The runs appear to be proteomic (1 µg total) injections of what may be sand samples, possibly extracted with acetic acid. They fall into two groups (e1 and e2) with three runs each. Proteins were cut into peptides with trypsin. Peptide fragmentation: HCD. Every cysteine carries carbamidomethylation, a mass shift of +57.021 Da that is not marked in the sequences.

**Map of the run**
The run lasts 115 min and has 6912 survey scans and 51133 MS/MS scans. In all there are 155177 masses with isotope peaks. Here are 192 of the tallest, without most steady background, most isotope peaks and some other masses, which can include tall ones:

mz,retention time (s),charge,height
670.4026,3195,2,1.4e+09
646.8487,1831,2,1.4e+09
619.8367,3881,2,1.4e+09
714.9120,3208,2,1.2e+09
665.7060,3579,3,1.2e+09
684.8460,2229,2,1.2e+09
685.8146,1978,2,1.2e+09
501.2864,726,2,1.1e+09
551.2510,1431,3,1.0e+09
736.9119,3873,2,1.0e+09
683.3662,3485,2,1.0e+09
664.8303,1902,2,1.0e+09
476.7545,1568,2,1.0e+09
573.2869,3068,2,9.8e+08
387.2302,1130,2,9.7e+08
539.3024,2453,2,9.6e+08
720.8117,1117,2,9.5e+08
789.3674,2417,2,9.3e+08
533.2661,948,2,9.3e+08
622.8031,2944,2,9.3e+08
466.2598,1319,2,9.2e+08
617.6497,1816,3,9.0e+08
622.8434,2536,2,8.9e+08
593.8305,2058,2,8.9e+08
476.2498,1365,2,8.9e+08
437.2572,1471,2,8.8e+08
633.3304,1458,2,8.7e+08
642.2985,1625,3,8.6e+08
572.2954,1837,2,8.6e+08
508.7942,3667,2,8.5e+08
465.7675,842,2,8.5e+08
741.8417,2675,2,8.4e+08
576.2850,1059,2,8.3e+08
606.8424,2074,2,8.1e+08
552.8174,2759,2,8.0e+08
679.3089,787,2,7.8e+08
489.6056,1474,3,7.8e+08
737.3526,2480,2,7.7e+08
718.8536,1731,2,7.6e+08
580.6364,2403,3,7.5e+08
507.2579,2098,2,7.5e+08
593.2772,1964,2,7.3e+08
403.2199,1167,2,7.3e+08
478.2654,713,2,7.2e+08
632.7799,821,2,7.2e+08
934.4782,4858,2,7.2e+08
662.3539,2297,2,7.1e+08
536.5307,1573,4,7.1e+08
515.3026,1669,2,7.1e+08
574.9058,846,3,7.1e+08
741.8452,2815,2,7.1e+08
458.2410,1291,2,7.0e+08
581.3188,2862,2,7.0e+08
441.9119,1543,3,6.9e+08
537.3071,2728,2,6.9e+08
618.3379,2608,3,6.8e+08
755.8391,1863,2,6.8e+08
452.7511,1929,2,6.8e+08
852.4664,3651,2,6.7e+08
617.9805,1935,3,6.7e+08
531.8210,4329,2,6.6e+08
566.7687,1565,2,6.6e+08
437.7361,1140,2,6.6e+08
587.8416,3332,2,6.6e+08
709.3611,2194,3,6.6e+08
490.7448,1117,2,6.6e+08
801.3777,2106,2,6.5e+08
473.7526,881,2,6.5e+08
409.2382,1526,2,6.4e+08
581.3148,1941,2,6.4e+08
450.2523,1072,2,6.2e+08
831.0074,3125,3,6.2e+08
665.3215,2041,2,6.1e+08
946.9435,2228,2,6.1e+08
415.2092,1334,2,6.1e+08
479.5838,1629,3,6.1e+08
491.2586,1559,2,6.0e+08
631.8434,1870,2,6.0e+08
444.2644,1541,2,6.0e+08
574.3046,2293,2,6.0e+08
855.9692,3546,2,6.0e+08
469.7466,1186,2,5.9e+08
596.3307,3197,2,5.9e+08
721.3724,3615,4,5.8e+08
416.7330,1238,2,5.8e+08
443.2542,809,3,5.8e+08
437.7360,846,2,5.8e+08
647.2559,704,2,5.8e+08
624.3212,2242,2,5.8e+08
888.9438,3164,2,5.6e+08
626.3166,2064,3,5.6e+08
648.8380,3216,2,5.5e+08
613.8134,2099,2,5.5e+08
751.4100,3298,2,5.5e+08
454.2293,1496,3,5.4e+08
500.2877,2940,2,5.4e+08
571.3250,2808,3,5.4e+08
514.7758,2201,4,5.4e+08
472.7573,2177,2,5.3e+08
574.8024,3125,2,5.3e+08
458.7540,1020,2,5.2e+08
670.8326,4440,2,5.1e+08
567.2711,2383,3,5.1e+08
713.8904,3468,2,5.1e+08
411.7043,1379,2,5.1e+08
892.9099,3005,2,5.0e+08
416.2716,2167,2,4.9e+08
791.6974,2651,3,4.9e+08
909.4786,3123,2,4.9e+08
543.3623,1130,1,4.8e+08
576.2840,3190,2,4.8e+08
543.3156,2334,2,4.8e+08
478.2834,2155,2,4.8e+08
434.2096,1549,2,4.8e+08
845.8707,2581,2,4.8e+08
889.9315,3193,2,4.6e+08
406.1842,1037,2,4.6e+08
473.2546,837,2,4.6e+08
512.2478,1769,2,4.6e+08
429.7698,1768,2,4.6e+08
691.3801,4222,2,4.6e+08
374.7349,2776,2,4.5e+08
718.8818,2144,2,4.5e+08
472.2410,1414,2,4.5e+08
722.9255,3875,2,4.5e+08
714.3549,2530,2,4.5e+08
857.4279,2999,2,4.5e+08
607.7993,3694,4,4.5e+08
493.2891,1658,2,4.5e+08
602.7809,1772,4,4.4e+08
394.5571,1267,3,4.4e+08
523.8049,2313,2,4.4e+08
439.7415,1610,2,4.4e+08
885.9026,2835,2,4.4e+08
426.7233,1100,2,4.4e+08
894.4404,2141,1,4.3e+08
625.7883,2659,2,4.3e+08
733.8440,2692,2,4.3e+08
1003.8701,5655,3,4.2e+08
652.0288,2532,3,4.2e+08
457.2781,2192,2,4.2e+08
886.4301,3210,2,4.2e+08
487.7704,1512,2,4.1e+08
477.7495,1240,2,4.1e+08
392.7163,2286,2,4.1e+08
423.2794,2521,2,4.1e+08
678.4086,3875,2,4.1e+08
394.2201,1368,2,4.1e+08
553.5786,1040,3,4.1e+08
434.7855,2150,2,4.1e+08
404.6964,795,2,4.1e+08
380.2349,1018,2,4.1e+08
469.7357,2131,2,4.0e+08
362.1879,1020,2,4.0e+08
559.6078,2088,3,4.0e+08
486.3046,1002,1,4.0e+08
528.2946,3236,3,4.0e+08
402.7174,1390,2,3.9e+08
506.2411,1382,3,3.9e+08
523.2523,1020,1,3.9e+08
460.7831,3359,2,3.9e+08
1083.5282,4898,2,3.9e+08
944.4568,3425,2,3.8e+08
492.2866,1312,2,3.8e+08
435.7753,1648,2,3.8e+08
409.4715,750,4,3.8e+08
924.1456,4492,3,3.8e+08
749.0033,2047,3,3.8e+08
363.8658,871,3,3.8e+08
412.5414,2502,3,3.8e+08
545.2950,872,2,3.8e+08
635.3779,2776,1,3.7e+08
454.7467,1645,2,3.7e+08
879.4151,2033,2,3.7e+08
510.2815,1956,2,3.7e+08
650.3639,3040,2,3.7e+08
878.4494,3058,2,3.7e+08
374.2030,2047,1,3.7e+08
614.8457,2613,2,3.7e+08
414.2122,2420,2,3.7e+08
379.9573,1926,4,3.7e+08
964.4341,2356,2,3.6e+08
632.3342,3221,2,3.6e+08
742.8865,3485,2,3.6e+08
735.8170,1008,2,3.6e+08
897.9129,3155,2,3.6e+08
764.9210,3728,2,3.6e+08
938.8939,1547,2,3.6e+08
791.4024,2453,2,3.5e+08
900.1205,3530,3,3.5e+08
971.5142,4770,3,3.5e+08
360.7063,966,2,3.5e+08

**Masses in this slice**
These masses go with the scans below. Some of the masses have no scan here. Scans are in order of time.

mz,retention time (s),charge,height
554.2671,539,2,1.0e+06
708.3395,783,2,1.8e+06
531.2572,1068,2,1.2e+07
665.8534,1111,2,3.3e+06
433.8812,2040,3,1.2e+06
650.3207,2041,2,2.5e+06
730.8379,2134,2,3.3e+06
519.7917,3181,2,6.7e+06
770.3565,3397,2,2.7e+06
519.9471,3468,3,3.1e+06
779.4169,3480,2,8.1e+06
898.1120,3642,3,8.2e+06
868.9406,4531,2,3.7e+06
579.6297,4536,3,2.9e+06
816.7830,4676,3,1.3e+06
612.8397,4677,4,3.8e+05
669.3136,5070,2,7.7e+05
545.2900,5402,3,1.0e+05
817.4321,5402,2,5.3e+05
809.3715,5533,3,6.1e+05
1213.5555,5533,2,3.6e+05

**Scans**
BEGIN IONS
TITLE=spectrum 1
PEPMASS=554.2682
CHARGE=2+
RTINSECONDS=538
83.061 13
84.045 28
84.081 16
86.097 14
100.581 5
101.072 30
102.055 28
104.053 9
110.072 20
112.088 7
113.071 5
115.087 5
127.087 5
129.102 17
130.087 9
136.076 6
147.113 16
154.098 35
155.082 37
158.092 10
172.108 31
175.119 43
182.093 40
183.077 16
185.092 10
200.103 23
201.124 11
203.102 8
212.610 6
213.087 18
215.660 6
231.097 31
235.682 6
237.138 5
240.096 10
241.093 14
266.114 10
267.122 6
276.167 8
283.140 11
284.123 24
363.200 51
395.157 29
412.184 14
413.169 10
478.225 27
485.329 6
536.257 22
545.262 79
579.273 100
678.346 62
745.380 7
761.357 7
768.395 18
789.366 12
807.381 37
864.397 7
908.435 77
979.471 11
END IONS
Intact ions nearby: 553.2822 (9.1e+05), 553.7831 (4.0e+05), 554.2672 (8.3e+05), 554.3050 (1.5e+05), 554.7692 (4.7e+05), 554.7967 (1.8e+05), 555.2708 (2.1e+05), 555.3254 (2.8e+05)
First choice: QATEVTDSTR
Confidence: 99%
Not ruled out: none in contention
Peak identities: {"579.273": "y5", "545.262": "precursor-H2O²⁺", "908.435": "y8", "678.346": "y6", "363.200": "y3", "175.119": "y1", "182.093": "b2-H2O", "807.381": "y7", "172.108": "a2", "231.097": "internal-TE", "101.072": "a1", "102.055": "imm(E)", "84.045": "imm(E-H2O)", "478.225": "y4", "284.123": "b3-NH3", "200.103": "b2", "213.087": "internal-TE-H2O", "183.077": "b2-NH3", "412.184": "b4-H2O", "201.124": "internal-VT", "283.140": "b3-H2O", "979.471": "y9", "158.092": "y1-NH3", "413.169": "b4-NH3", "203.102": "internal-TE-CO", "276.167": "y2", "112.088": "imm(R-NH3)"}

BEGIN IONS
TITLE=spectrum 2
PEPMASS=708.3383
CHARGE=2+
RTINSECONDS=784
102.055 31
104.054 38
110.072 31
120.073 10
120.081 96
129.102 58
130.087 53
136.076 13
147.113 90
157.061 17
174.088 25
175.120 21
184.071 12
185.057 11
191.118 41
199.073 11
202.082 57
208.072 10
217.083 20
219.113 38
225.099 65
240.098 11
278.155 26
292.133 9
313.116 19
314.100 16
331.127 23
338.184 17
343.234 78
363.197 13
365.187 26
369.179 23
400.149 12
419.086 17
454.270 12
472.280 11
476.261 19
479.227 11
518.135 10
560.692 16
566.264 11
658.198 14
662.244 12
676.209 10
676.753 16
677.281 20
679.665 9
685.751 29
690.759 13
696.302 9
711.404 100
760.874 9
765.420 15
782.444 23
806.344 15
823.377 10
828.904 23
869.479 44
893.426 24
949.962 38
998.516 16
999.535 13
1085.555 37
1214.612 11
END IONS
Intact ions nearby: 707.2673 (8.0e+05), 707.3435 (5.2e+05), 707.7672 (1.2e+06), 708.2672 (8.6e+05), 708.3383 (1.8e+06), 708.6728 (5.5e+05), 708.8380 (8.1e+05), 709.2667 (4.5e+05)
First choice: NSESESAPAAEPVK
Confidence: 99%
Not ruled out: none in contention
Peak identities: {"711.404": "y7", "147.113": "y1", "343.234": "y3", "129.102": "y1-H2O", "202.082": "b2", "130.087": "y1-NH3", "869.479": "y9", "1085.555": "y11", "102.055": "imm(E)", "174.088": "a2", "782.444": "y8", "331.127": "b3", "369.179": "internal-PAAE", "217.083": "internal-SE", "313.116": "b3-H2O", "314.100": "b3-NH3", "998.516": "y10", "765.420": "y8-NH3", "184.071": "b2-H2O", "400.149": "b4-H2O", "454.270": "y4-H2O", "199.073": "internal-SE-H2O", "472.280": "y4", "1214.612": "y12", "185.057": "b2-NH3"}

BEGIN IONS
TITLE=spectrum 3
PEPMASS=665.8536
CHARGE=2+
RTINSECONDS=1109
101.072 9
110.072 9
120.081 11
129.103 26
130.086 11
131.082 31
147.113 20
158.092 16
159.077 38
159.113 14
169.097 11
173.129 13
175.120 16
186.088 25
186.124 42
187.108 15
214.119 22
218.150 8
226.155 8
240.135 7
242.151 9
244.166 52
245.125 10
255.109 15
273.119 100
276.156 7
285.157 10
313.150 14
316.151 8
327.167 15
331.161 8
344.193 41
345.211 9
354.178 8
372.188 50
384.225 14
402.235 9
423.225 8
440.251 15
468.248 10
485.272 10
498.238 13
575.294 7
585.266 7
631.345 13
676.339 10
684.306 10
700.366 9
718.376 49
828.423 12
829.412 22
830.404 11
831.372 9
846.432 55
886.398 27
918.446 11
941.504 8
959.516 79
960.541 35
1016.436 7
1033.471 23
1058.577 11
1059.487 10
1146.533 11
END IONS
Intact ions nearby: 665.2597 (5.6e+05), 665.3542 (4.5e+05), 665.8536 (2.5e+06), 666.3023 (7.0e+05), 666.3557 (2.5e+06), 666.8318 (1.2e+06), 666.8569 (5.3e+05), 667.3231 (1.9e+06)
First choice: SANVLQSTQGTPK
Confidence: 99%
Not ruled out: none in contention
Peak identities: {"273.119": "b3", "959.516": "y9", "846.432": "y8", "244.166": "y2", "372.188": "b4", "718.376": "y7", "186.124": "internal-NV-CO", "344.193": "a4", "159.077": "b2", "131.082": "a2", "129.103": "y1-H2O", "186.088": "internal-AN", "214.119": "internal-NV", "829.412": "y8-NH3", "147.113": "y1", "158.092": "internal-AN-CO", "255.109": "b3-H2O", "384.225": "y4-H2O", "631.345": "y6", "828.423": "y8-H2O", "130.086": "y1-NH3", "1058.577": "y10", "468.248": "b5-NH3", "485.272": "b5", "285.157": "internal-ANV", "245.125": "a3", "345.211": "y3", "101.072": "imm(Q)", "700.366": "b7", "242.151": "internal-LQ", "402.235": "y4", "941.504": "y9-H2O", "354.178": "b4-H2O", "226.155": "y2-H2O"}
Likely interfering peptide: VSIDNQTGSHFK [z=2] - b2 187.108, y5 575.294, y6 676.339, y8 918.446, y9 1033.471

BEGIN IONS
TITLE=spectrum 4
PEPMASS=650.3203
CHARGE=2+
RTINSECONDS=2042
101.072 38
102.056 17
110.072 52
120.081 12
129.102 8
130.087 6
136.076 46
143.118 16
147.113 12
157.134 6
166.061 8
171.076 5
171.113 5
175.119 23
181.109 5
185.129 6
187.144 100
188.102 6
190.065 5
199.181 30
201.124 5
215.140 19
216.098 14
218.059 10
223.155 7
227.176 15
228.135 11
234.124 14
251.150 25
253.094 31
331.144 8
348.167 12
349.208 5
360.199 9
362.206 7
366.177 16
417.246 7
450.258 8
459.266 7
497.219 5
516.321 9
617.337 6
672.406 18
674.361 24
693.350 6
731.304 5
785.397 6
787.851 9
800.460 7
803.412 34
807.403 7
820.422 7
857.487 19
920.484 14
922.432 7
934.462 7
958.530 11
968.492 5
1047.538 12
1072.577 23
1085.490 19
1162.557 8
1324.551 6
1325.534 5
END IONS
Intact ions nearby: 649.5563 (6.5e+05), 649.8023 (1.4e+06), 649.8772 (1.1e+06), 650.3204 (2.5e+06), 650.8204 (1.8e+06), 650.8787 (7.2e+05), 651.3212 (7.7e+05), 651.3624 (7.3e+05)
First choice: TIYDNGWTTTK
Confidence: 90%
Not ruled out: none in contention
Peak identities: {"187.144": "a2", "136.076": "imm(Y)", "1085.490": "y9", "215.140": "b2", "147.113": "y1", "450.258": "y4", "129.102": "y1-H2O", "807.403": "y7", "922.432": "y8", "130.087": "y1-NH3", "693.350": "y6", "349.208": "y3"}

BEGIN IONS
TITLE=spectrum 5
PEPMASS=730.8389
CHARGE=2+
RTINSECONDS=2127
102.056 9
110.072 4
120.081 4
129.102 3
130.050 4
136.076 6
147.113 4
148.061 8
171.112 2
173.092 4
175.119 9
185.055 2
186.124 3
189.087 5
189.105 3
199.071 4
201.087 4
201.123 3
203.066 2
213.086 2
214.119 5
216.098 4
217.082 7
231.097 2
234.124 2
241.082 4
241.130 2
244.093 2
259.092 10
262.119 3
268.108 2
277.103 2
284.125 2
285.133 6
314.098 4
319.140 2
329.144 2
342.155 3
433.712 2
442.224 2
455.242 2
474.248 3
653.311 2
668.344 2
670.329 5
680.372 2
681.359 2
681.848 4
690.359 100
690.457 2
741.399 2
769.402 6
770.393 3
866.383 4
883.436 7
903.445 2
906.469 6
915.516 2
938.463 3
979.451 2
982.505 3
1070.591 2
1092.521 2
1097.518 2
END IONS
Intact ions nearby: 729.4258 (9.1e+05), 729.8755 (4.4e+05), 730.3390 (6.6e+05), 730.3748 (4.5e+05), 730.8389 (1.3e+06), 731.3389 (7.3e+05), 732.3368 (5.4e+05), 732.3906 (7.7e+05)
First choice: FHGLTNVNVDSEE
Confidence: 99%
Not ruled out: none in contention
Peak identities: {"259.092": "y2-H2O", "102.056": "imm(E)", "148.061": "y1", "883.436": "b8", "769.402": "b7", "285.133": "b2", "670.329": "b6", "120.081": "imm(F)", "110.072": "imm(H)", "130.050": "y1-H2O", "342.155": "b3", "982.505": "b9", "455.242": "b4", "741.399": "a7", "277.103": "y2", "1097.518": "b10", "653.311": "b6-NH3", "433.712": "b8-NH3²⁺", "442.224": "b8²⁺", "329.144": "internal-NVD"}

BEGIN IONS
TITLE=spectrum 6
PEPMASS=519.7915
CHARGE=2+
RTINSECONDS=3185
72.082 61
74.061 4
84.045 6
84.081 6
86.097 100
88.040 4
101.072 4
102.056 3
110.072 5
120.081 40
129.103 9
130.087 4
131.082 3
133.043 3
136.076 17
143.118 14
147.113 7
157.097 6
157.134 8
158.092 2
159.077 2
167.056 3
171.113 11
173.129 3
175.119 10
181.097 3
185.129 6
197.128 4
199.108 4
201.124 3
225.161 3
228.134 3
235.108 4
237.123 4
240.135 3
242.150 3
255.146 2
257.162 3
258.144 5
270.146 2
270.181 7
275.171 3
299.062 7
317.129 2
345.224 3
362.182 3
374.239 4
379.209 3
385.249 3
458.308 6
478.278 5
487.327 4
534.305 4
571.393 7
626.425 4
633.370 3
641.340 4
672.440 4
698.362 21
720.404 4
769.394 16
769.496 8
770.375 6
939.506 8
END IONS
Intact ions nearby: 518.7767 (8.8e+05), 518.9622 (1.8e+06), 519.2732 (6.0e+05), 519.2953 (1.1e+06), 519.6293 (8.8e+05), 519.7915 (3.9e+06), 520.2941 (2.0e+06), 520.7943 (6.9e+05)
First choice: VGLAGYVFGR
Confidence: 99%
Not ruled out: none in contention
Peak identities: {"86.097": "imm(L/I)", "72.082": "imm(V)", "120.081": "imm(F)", "698.362": "y6", "136.076": "imm(Y)", "769.394": "y7", "143.118": "internal-GL-CO", "171.113": "internal-GL", "175.119": "y1", "129.103": "a2", "939.506": "y9", "270.181": "b3", "157.097": "b2", "478.278": "y4", "641.340": "y5", "379.209": "y3", "242.150": "internal-GLA", "362.182": "y3-NH3", "158.092": "y1-NH3"}
Likely interfering peptide: LAADVCGVPTIIVAR [z=3] - b2 185.129, y3 345.224, y4 458.308, y5 571.393, y6 672.440, y7 769.496

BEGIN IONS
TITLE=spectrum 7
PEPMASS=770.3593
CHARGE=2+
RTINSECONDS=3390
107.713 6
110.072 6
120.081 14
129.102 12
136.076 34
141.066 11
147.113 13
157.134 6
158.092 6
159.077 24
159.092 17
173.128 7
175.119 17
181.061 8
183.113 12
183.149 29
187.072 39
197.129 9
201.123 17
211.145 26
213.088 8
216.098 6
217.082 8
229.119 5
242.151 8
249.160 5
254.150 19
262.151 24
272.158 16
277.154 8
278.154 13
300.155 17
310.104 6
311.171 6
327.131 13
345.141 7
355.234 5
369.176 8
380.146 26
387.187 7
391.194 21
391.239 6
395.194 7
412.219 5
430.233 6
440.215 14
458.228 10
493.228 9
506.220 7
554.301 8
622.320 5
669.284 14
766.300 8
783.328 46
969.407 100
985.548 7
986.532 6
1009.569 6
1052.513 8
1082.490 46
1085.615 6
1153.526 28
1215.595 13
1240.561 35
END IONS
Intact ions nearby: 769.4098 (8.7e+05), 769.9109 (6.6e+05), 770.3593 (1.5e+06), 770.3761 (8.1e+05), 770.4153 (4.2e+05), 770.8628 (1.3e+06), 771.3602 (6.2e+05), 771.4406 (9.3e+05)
First choice: GELSALWNYDESR
Confidence: 99%
Not ruled out: none in contention
Peak identities: {"969.407": "y7", "783.328": "y6", "1082.490": "y8", "187.072": "b2", "1240.561": "y10", "136.076": "imm(Y)", "1153.526": "y9", "262.151": "y2", "159.077": "a2", "391.194": "y3", "201.123": "internal-LS", "300.155": "b3", "175.119": "y1", "159.092": "imm(W)", "272.158": "a3", "440.215": "b5-H2O", "669.284": "y5", "183.113": "internal-LS-H2O", "458.228": "b5", "766.300": "y6-NH3", "217.082": "internal-ES", "369.176": "b4-H2O", "173.128": "internal-LS-CO", "506.220": "y4", "387.187": "b4", "430.233": "a5", "158.092": "y1-NH3"}

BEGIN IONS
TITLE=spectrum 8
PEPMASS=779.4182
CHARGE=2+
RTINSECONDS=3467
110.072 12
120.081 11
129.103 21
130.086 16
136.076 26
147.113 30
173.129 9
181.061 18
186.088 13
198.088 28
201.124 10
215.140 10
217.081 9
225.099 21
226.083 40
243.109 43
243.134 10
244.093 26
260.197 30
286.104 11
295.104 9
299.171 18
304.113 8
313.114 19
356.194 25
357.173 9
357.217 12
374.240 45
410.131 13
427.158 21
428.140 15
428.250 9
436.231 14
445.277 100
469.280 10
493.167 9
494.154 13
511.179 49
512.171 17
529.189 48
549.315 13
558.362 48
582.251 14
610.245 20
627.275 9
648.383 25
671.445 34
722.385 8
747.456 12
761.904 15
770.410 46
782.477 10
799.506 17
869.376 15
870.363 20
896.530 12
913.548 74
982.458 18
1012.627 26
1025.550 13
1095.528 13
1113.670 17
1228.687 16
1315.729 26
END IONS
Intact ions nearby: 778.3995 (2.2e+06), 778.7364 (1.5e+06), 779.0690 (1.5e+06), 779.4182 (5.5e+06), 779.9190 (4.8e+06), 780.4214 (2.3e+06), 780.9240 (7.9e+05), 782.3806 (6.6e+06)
First choice: QNSDTVNQLIANLK
Confidence: 99%
Not ruled out: none in contention
Peak identities: {"445.277": "y4", "913.548": "y8", "558.362": "y5", "529.189": "b5-NH3", "770.410": "precursor-H2O²⁺", "374.240": "y3", "243.109": "b2", "226.083": "b2-NH3", "671.445": "y6", "260.197": "y2", "147.113": "y1", "1315.729": "y12", "356.194": "internal-NQL", "129.103": "y1-H2O", "225.099": "b2-H2O", "427.158": "b4-H2O", "870.363": "b8-NH3", "313.114": "b3-NH3", "982.458": "b9-H2O", "299.171": "internal-IAN", "799.506": "y7", "1113.670": "y10", "1228.687": "y11", "130.086": "y1-NH3", "869.376": "b8-H2O", "428.140": "b4-NH3", "186.088": "internal-AN", "357.217": "y3-NH3", "896.530": "y8-NH3", "286.104": "internal-SDT-H2O", "201.124": "internal-TV", "469.280": "internal-NQLI", "782.477": "y7-NH3", "173.129": "internal-TV-CO", "627.275": "b6-H2O", "217.081": "internal-DT", "428.250": "y4-NH3", "304.113": "internal-SDT"}

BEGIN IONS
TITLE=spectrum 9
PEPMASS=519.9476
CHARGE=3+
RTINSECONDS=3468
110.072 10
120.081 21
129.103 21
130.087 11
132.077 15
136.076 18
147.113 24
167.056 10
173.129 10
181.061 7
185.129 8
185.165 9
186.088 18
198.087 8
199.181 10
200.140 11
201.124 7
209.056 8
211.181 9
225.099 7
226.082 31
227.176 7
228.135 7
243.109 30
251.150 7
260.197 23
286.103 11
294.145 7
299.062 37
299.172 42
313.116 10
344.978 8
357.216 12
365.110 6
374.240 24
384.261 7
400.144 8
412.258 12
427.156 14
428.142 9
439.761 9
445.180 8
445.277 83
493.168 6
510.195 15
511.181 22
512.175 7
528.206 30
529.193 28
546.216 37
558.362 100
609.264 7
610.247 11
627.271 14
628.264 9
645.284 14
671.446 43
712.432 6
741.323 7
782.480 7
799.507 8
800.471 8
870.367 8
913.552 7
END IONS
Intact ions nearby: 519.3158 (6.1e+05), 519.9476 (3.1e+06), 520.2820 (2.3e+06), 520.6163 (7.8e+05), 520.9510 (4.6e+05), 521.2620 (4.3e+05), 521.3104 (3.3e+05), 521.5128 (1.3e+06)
The same neutral mass as scan 8, in a different charge state and at about the same time. The peaks in common include scan 8's y1, y2, y3, y4, y5, y6, y7 and y8.
First choice: QNSDTVNQLIANLK
Confidence: 99%
Not ruled out: none in contention
Peak identities: {"558.362": "y5", "445.277": "y4", "671.446": "y6", "299.172": "internal-IAN", "546.216": "b5", "226.082": "b2-NH3", "528.206": "b5-H2O", "243.109": "b2", "529.193": "b5-NH3", "147.113": "y1", "374.240": "y3", "260.197": "y2", "129.103": "y1-H2O", "186.088": "internal-AN", "427.156": "b4-H2O", "645.284": "b6", "627.271": "b6-H2O", "412.258": "internal-LIAN", "357.216": "y3-NH3", "200.140": "internal-NL-CO", "130.087": "y1-NH3", "199.181": "internal-LI-CO", "313.116": "b3-NH3", "173.129": "internal-TV-CO", "428.142": "b4-NH3", "628.264": "b6-NH3", "870.367": "b8-NH3", "185.129": "internal-IA", "799.507": "y7", "782.480": "y7-NH3", "225.099": "b2-H2O", "913.552": "y8", "741.323": "b7-H2O", "227.176": "internal-LI", "228.135": "internal-NL", "201.124": "internal-TV"}

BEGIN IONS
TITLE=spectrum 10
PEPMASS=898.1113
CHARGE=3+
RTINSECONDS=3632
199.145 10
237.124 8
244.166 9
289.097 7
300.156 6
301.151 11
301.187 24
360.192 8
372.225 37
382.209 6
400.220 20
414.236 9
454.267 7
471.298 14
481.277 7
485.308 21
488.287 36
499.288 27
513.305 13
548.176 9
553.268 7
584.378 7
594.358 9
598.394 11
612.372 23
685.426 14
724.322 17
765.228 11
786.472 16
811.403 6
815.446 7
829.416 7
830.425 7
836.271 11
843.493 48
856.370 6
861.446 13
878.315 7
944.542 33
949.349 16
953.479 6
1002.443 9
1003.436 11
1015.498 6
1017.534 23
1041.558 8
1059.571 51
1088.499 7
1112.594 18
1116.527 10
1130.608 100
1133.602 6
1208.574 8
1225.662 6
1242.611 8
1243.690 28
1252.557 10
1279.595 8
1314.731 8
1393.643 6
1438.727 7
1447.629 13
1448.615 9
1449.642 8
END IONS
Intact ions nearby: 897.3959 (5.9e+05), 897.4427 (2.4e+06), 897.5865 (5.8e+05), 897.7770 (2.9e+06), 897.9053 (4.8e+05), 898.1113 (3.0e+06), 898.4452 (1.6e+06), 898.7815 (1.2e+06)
First choice: MTGGSSGGEGALLGSGGSVIGVGSDIGGSIR
Confidence: 60%
Not ruled out: none in contention
Peak identities: {"1130.608": "y12", "1017.534": "y11", "1112.594": "y12-H2O", "861.446": "y9"}

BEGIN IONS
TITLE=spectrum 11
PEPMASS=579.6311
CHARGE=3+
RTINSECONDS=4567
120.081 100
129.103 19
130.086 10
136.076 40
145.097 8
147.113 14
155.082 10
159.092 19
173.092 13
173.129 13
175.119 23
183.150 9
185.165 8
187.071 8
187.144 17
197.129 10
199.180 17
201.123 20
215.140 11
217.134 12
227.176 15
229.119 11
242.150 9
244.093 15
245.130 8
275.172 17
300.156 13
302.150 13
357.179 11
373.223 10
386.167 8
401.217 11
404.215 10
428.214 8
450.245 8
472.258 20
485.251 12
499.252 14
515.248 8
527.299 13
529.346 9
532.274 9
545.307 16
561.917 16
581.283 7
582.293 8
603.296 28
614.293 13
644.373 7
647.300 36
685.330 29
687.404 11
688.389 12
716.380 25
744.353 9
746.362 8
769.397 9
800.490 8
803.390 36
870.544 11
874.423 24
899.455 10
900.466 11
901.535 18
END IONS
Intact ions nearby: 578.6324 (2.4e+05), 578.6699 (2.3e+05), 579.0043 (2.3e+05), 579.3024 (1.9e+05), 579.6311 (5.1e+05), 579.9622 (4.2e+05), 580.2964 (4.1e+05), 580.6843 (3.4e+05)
First choice: PFGVAMLFAGVDQEGAK
Confidence: 99%
Not ruled out: none in contention
Peak identities: {"120.081": "imm(F)", "803.390": "y8", "647.300": "y6", "603.296": "b6", "716.380": "b7", "874.423": "y9", "472.258": "b5", "201.123": "y2-NH3", "129.103": "y1-H2O", "275.172": "y3", "244.093": "internal-DQ", "147.113": "y1", "302.150": "b3", "217.134": "a2", "688.389": "a7", "401.217": "b4", "404.215": "y4", "130.086": "y1-NH3", "373.223": "a4", "532.274": "y5", "386.167": "internal-QEGA", "245.130": "b2", "515.248": "y5-NH3", "746.362": "y7", "187.071": "internal-EG"}

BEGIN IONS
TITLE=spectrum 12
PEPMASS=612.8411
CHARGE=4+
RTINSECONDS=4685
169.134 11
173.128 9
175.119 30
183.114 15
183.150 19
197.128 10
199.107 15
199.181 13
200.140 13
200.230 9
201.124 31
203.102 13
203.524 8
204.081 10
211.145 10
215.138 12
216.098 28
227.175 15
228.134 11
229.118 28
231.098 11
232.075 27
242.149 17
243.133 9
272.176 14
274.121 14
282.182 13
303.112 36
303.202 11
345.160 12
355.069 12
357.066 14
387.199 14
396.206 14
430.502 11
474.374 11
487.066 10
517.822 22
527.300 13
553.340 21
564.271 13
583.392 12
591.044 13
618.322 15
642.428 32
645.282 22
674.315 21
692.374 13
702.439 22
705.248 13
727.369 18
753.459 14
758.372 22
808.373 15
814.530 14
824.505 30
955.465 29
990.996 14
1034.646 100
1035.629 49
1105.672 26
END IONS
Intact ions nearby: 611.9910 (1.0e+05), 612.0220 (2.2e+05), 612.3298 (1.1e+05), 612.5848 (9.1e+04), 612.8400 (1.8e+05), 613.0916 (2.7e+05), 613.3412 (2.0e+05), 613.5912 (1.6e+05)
First choice: SQVESGGLIGAICAAPIALLSHGVK
Confidence: 90%
Not ruled out: none in contention
Peak identities: {"1034.646": "y10", "303.112": "internal-CAA", "824.505": "y8", "216.098": "b2", "1105.672": "y11", "517.822": "y10²⁺", "758.372": "b8", "645.282": "b7", "553.340": "y11²⁺", "242.149": "internal-IGA", "753.459": "y7", "527.300": "y5", "282.182": "internal-API", "345.160": "internal-AIC", "303.202": "y3", "228.134": "internal-GGL"}

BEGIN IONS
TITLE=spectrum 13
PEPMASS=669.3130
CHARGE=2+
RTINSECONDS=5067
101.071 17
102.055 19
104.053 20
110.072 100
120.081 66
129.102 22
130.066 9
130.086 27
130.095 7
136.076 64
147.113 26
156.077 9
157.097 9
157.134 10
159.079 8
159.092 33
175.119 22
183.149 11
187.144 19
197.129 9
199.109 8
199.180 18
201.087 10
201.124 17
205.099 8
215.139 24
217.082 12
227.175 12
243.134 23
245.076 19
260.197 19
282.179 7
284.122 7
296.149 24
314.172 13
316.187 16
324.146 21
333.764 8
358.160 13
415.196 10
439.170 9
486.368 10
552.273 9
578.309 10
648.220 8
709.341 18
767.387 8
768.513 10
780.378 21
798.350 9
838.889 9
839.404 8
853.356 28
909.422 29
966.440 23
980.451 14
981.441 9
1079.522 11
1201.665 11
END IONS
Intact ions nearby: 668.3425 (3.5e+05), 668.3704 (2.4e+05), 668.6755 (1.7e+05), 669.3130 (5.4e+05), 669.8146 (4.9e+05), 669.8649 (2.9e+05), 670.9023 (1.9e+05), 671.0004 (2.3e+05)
First choice: EDLAEAMANAFR
Confidence: 99%
Not ruled out: none in contention
Peak identities: {"120.081": "imm(F)", "909.422": "y8", "175.119": "y1", "780.378": "y7", "104.053": "imm(M)", "245.076": "b2", "102.055": "a1", "709.341": "y6", "980.451": "y9", "358.160": "b3", "314.172": "internal-LAE", "217.082": "a2", "578.309": "y5"}

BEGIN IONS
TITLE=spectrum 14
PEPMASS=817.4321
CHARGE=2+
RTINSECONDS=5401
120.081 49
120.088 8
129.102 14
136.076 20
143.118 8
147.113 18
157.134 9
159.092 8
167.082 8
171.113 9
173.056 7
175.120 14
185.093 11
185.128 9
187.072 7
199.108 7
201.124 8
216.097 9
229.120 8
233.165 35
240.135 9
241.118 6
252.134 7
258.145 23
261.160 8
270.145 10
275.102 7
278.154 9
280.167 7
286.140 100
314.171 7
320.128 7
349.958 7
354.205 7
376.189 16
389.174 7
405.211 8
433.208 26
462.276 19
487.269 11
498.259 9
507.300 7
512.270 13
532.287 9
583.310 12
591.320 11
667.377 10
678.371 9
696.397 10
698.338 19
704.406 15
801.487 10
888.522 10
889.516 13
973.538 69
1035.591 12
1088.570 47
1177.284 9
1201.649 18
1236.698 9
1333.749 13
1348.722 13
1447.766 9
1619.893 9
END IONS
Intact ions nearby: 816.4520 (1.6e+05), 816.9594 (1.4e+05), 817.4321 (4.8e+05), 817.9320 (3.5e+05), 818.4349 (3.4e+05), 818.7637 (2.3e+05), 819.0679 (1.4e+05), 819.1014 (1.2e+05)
First choice: DGIFIDPTALEALMK
Confidence: 99%
Not ruled out: none in contention
Peak identities: {"286.140": "b3", "973.538": "y9", "120.081": "imm(F)", "1088.570": "y10", "233.165": "internal-IF-CO", "433.208": "b4", "258.145": "a3", "462.276": "y4", "147.113": "y1", "1201.649": "y11", "376.189": "internal-FID", "704.406": "y6", "129.102": "y1-H2O", "1348.722": "y12", "512.270": "internal-PTALE", "583.310": "internal-PTALEA", "591.320": "y5", "487.269": "y9²⁺", "270.145": "internal-PTA", "171.113": "internal-GI", "278.154": "y2", "157.134": "internal-AL-CO", "185.128": "internal-AL", "229.120": "internal-ID", "201.124": "internal-ID-CO", "143.118": "internal-GI-CO", "261.160": "internal-IF", "405.211": "a4", "173.056": "b2", "199.108": "internal-PT", "252.134": "internal-PTA-H2O", "314.171": "internal-ALE"}

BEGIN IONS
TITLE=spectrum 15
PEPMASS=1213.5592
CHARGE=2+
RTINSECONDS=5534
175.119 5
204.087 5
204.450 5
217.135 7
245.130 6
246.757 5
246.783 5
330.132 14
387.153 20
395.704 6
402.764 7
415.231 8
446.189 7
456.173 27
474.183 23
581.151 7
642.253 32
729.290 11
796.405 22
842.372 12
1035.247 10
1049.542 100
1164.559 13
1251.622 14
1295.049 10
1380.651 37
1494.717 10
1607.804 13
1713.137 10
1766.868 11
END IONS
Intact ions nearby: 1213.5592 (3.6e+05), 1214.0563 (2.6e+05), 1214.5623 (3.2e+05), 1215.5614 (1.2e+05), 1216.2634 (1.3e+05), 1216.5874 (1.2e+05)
First choice: [+42.0106]-TDAGSWCLIESDPGVFTEMLR
Confidence: 99%
Not ruled out: none in contention
Peak identities: {"1049.542": "y9", "1380.651": "y12", "642.253": "b6-H2O", "456.173": "b5-H2O", "474.183": "b5", "796.405": "y6", "387.153": "b4", "1251.622": "y11", "330.132": "b3", "1164.559": "y10", "1766.868": "y15", "446.189": "a5", "175.119": "y1"}

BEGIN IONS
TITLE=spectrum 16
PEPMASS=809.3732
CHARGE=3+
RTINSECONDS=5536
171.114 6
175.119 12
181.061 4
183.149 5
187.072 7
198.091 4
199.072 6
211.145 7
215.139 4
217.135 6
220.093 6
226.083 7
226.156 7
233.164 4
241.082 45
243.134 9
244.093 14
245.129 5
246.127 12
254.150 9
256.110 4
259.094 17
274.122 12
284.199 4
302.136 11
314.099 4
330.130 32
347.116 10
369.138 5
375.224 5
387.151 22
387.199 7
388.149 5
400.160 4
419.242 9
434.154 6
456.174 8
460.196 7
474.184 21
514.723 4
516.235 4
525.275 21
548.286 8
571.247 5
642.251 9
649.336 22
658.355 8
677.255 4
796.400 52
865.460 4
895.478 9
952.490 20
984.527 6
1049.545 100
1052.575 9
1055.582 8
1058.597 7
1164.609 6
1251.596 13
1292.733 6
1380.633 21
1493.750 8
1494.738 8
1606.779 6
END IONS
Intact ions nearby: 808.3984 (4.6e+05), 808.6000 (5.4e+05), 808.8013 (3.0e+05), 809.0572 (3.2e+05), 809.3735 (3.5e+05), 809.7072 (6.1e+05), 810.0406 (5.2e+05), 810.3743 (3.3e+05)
The same neutral mass as scan 15, in a different charge state and at about the same time. Shared peaks include scan 15's b3, b4, b5, y1, y6, y9, y11 and y12.
First choice: [+42.0106]-TDAGSWCLIESDPGVFTEMLR
Confidence: 99%
Not ruled out: none in contention
Peak identities: {"1049.545": "y9", "796.400": "y6", "241.082": "b2-H2O", "330.130": "b3", "387.151": "b4", "649.336": "y5", "474.184": "b5", "1380.633": "y12", "525.275": "y9²⁺", "952.490": "y8", "259.094": "b2", "244.093": "internal-DAG", "1251.596": "y11", "175.119": "y1", "246.127": "internal-CL-CO", "274.122": "internal-CL", "302.136": "a3", "347.116": "internal-WC", "642.251": "b6-H2O", "419.242": "y3", "254.150": "internal-PGV", "243.134": "internal-IE", "895.478": "y7", "548.286": "y4", "1493.750": "y13", "456.174": "b5-H2O", "187.072": "internal-DA", "369.138": "b4-H2O", "215.139": "internal-IE-CO"}

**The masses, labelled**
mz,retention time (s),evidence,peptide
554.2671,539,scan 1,QATEVTDSTR
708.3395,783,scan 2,NSESESAPAAEPVK
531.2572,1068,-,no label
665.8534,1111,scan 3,SANVLQSTQGTPK
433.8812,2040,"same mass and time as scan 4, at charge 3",TIYDNGWTTTK
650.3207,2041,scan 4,TIYDNGWTTTK
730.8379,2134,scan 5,FHGLTNVNVDSEE
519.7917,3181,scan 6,VGLAGYVFGR
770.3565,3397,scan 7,GELSALWNYDESR
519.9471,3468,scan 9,QNSDTVNQLIANLK
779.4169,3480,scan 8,QNSDTVNQLIANLK
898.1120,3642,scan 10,MTGGSSGGEGALLGSGGSVIGVGSDIGGSIR (uncertain)
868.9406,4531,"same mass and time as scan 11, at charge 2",PFGVAMLFAGVDQEGAK
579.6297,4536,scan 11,PFGVAMLFAGVDQEGAK
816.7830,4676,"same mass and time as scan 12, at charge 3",SQVESGGLIGAICAAPIALLSHGVK
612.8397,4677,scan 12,SQVESGGLIGAICAAPIALLSHGVK
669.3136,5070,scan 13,EDLAEAMANAFR
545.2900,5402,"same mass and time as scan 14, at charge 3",DGIFIDPTALEALMK
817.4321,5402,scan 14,DGIFIDPTALEALMK
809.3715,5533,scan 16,[+42.0106]-TDAGSWCLIESDPGVFTEMLR
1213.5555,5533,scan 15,[+42.0106]-TDAGSWCLIESDPGVFTEMLR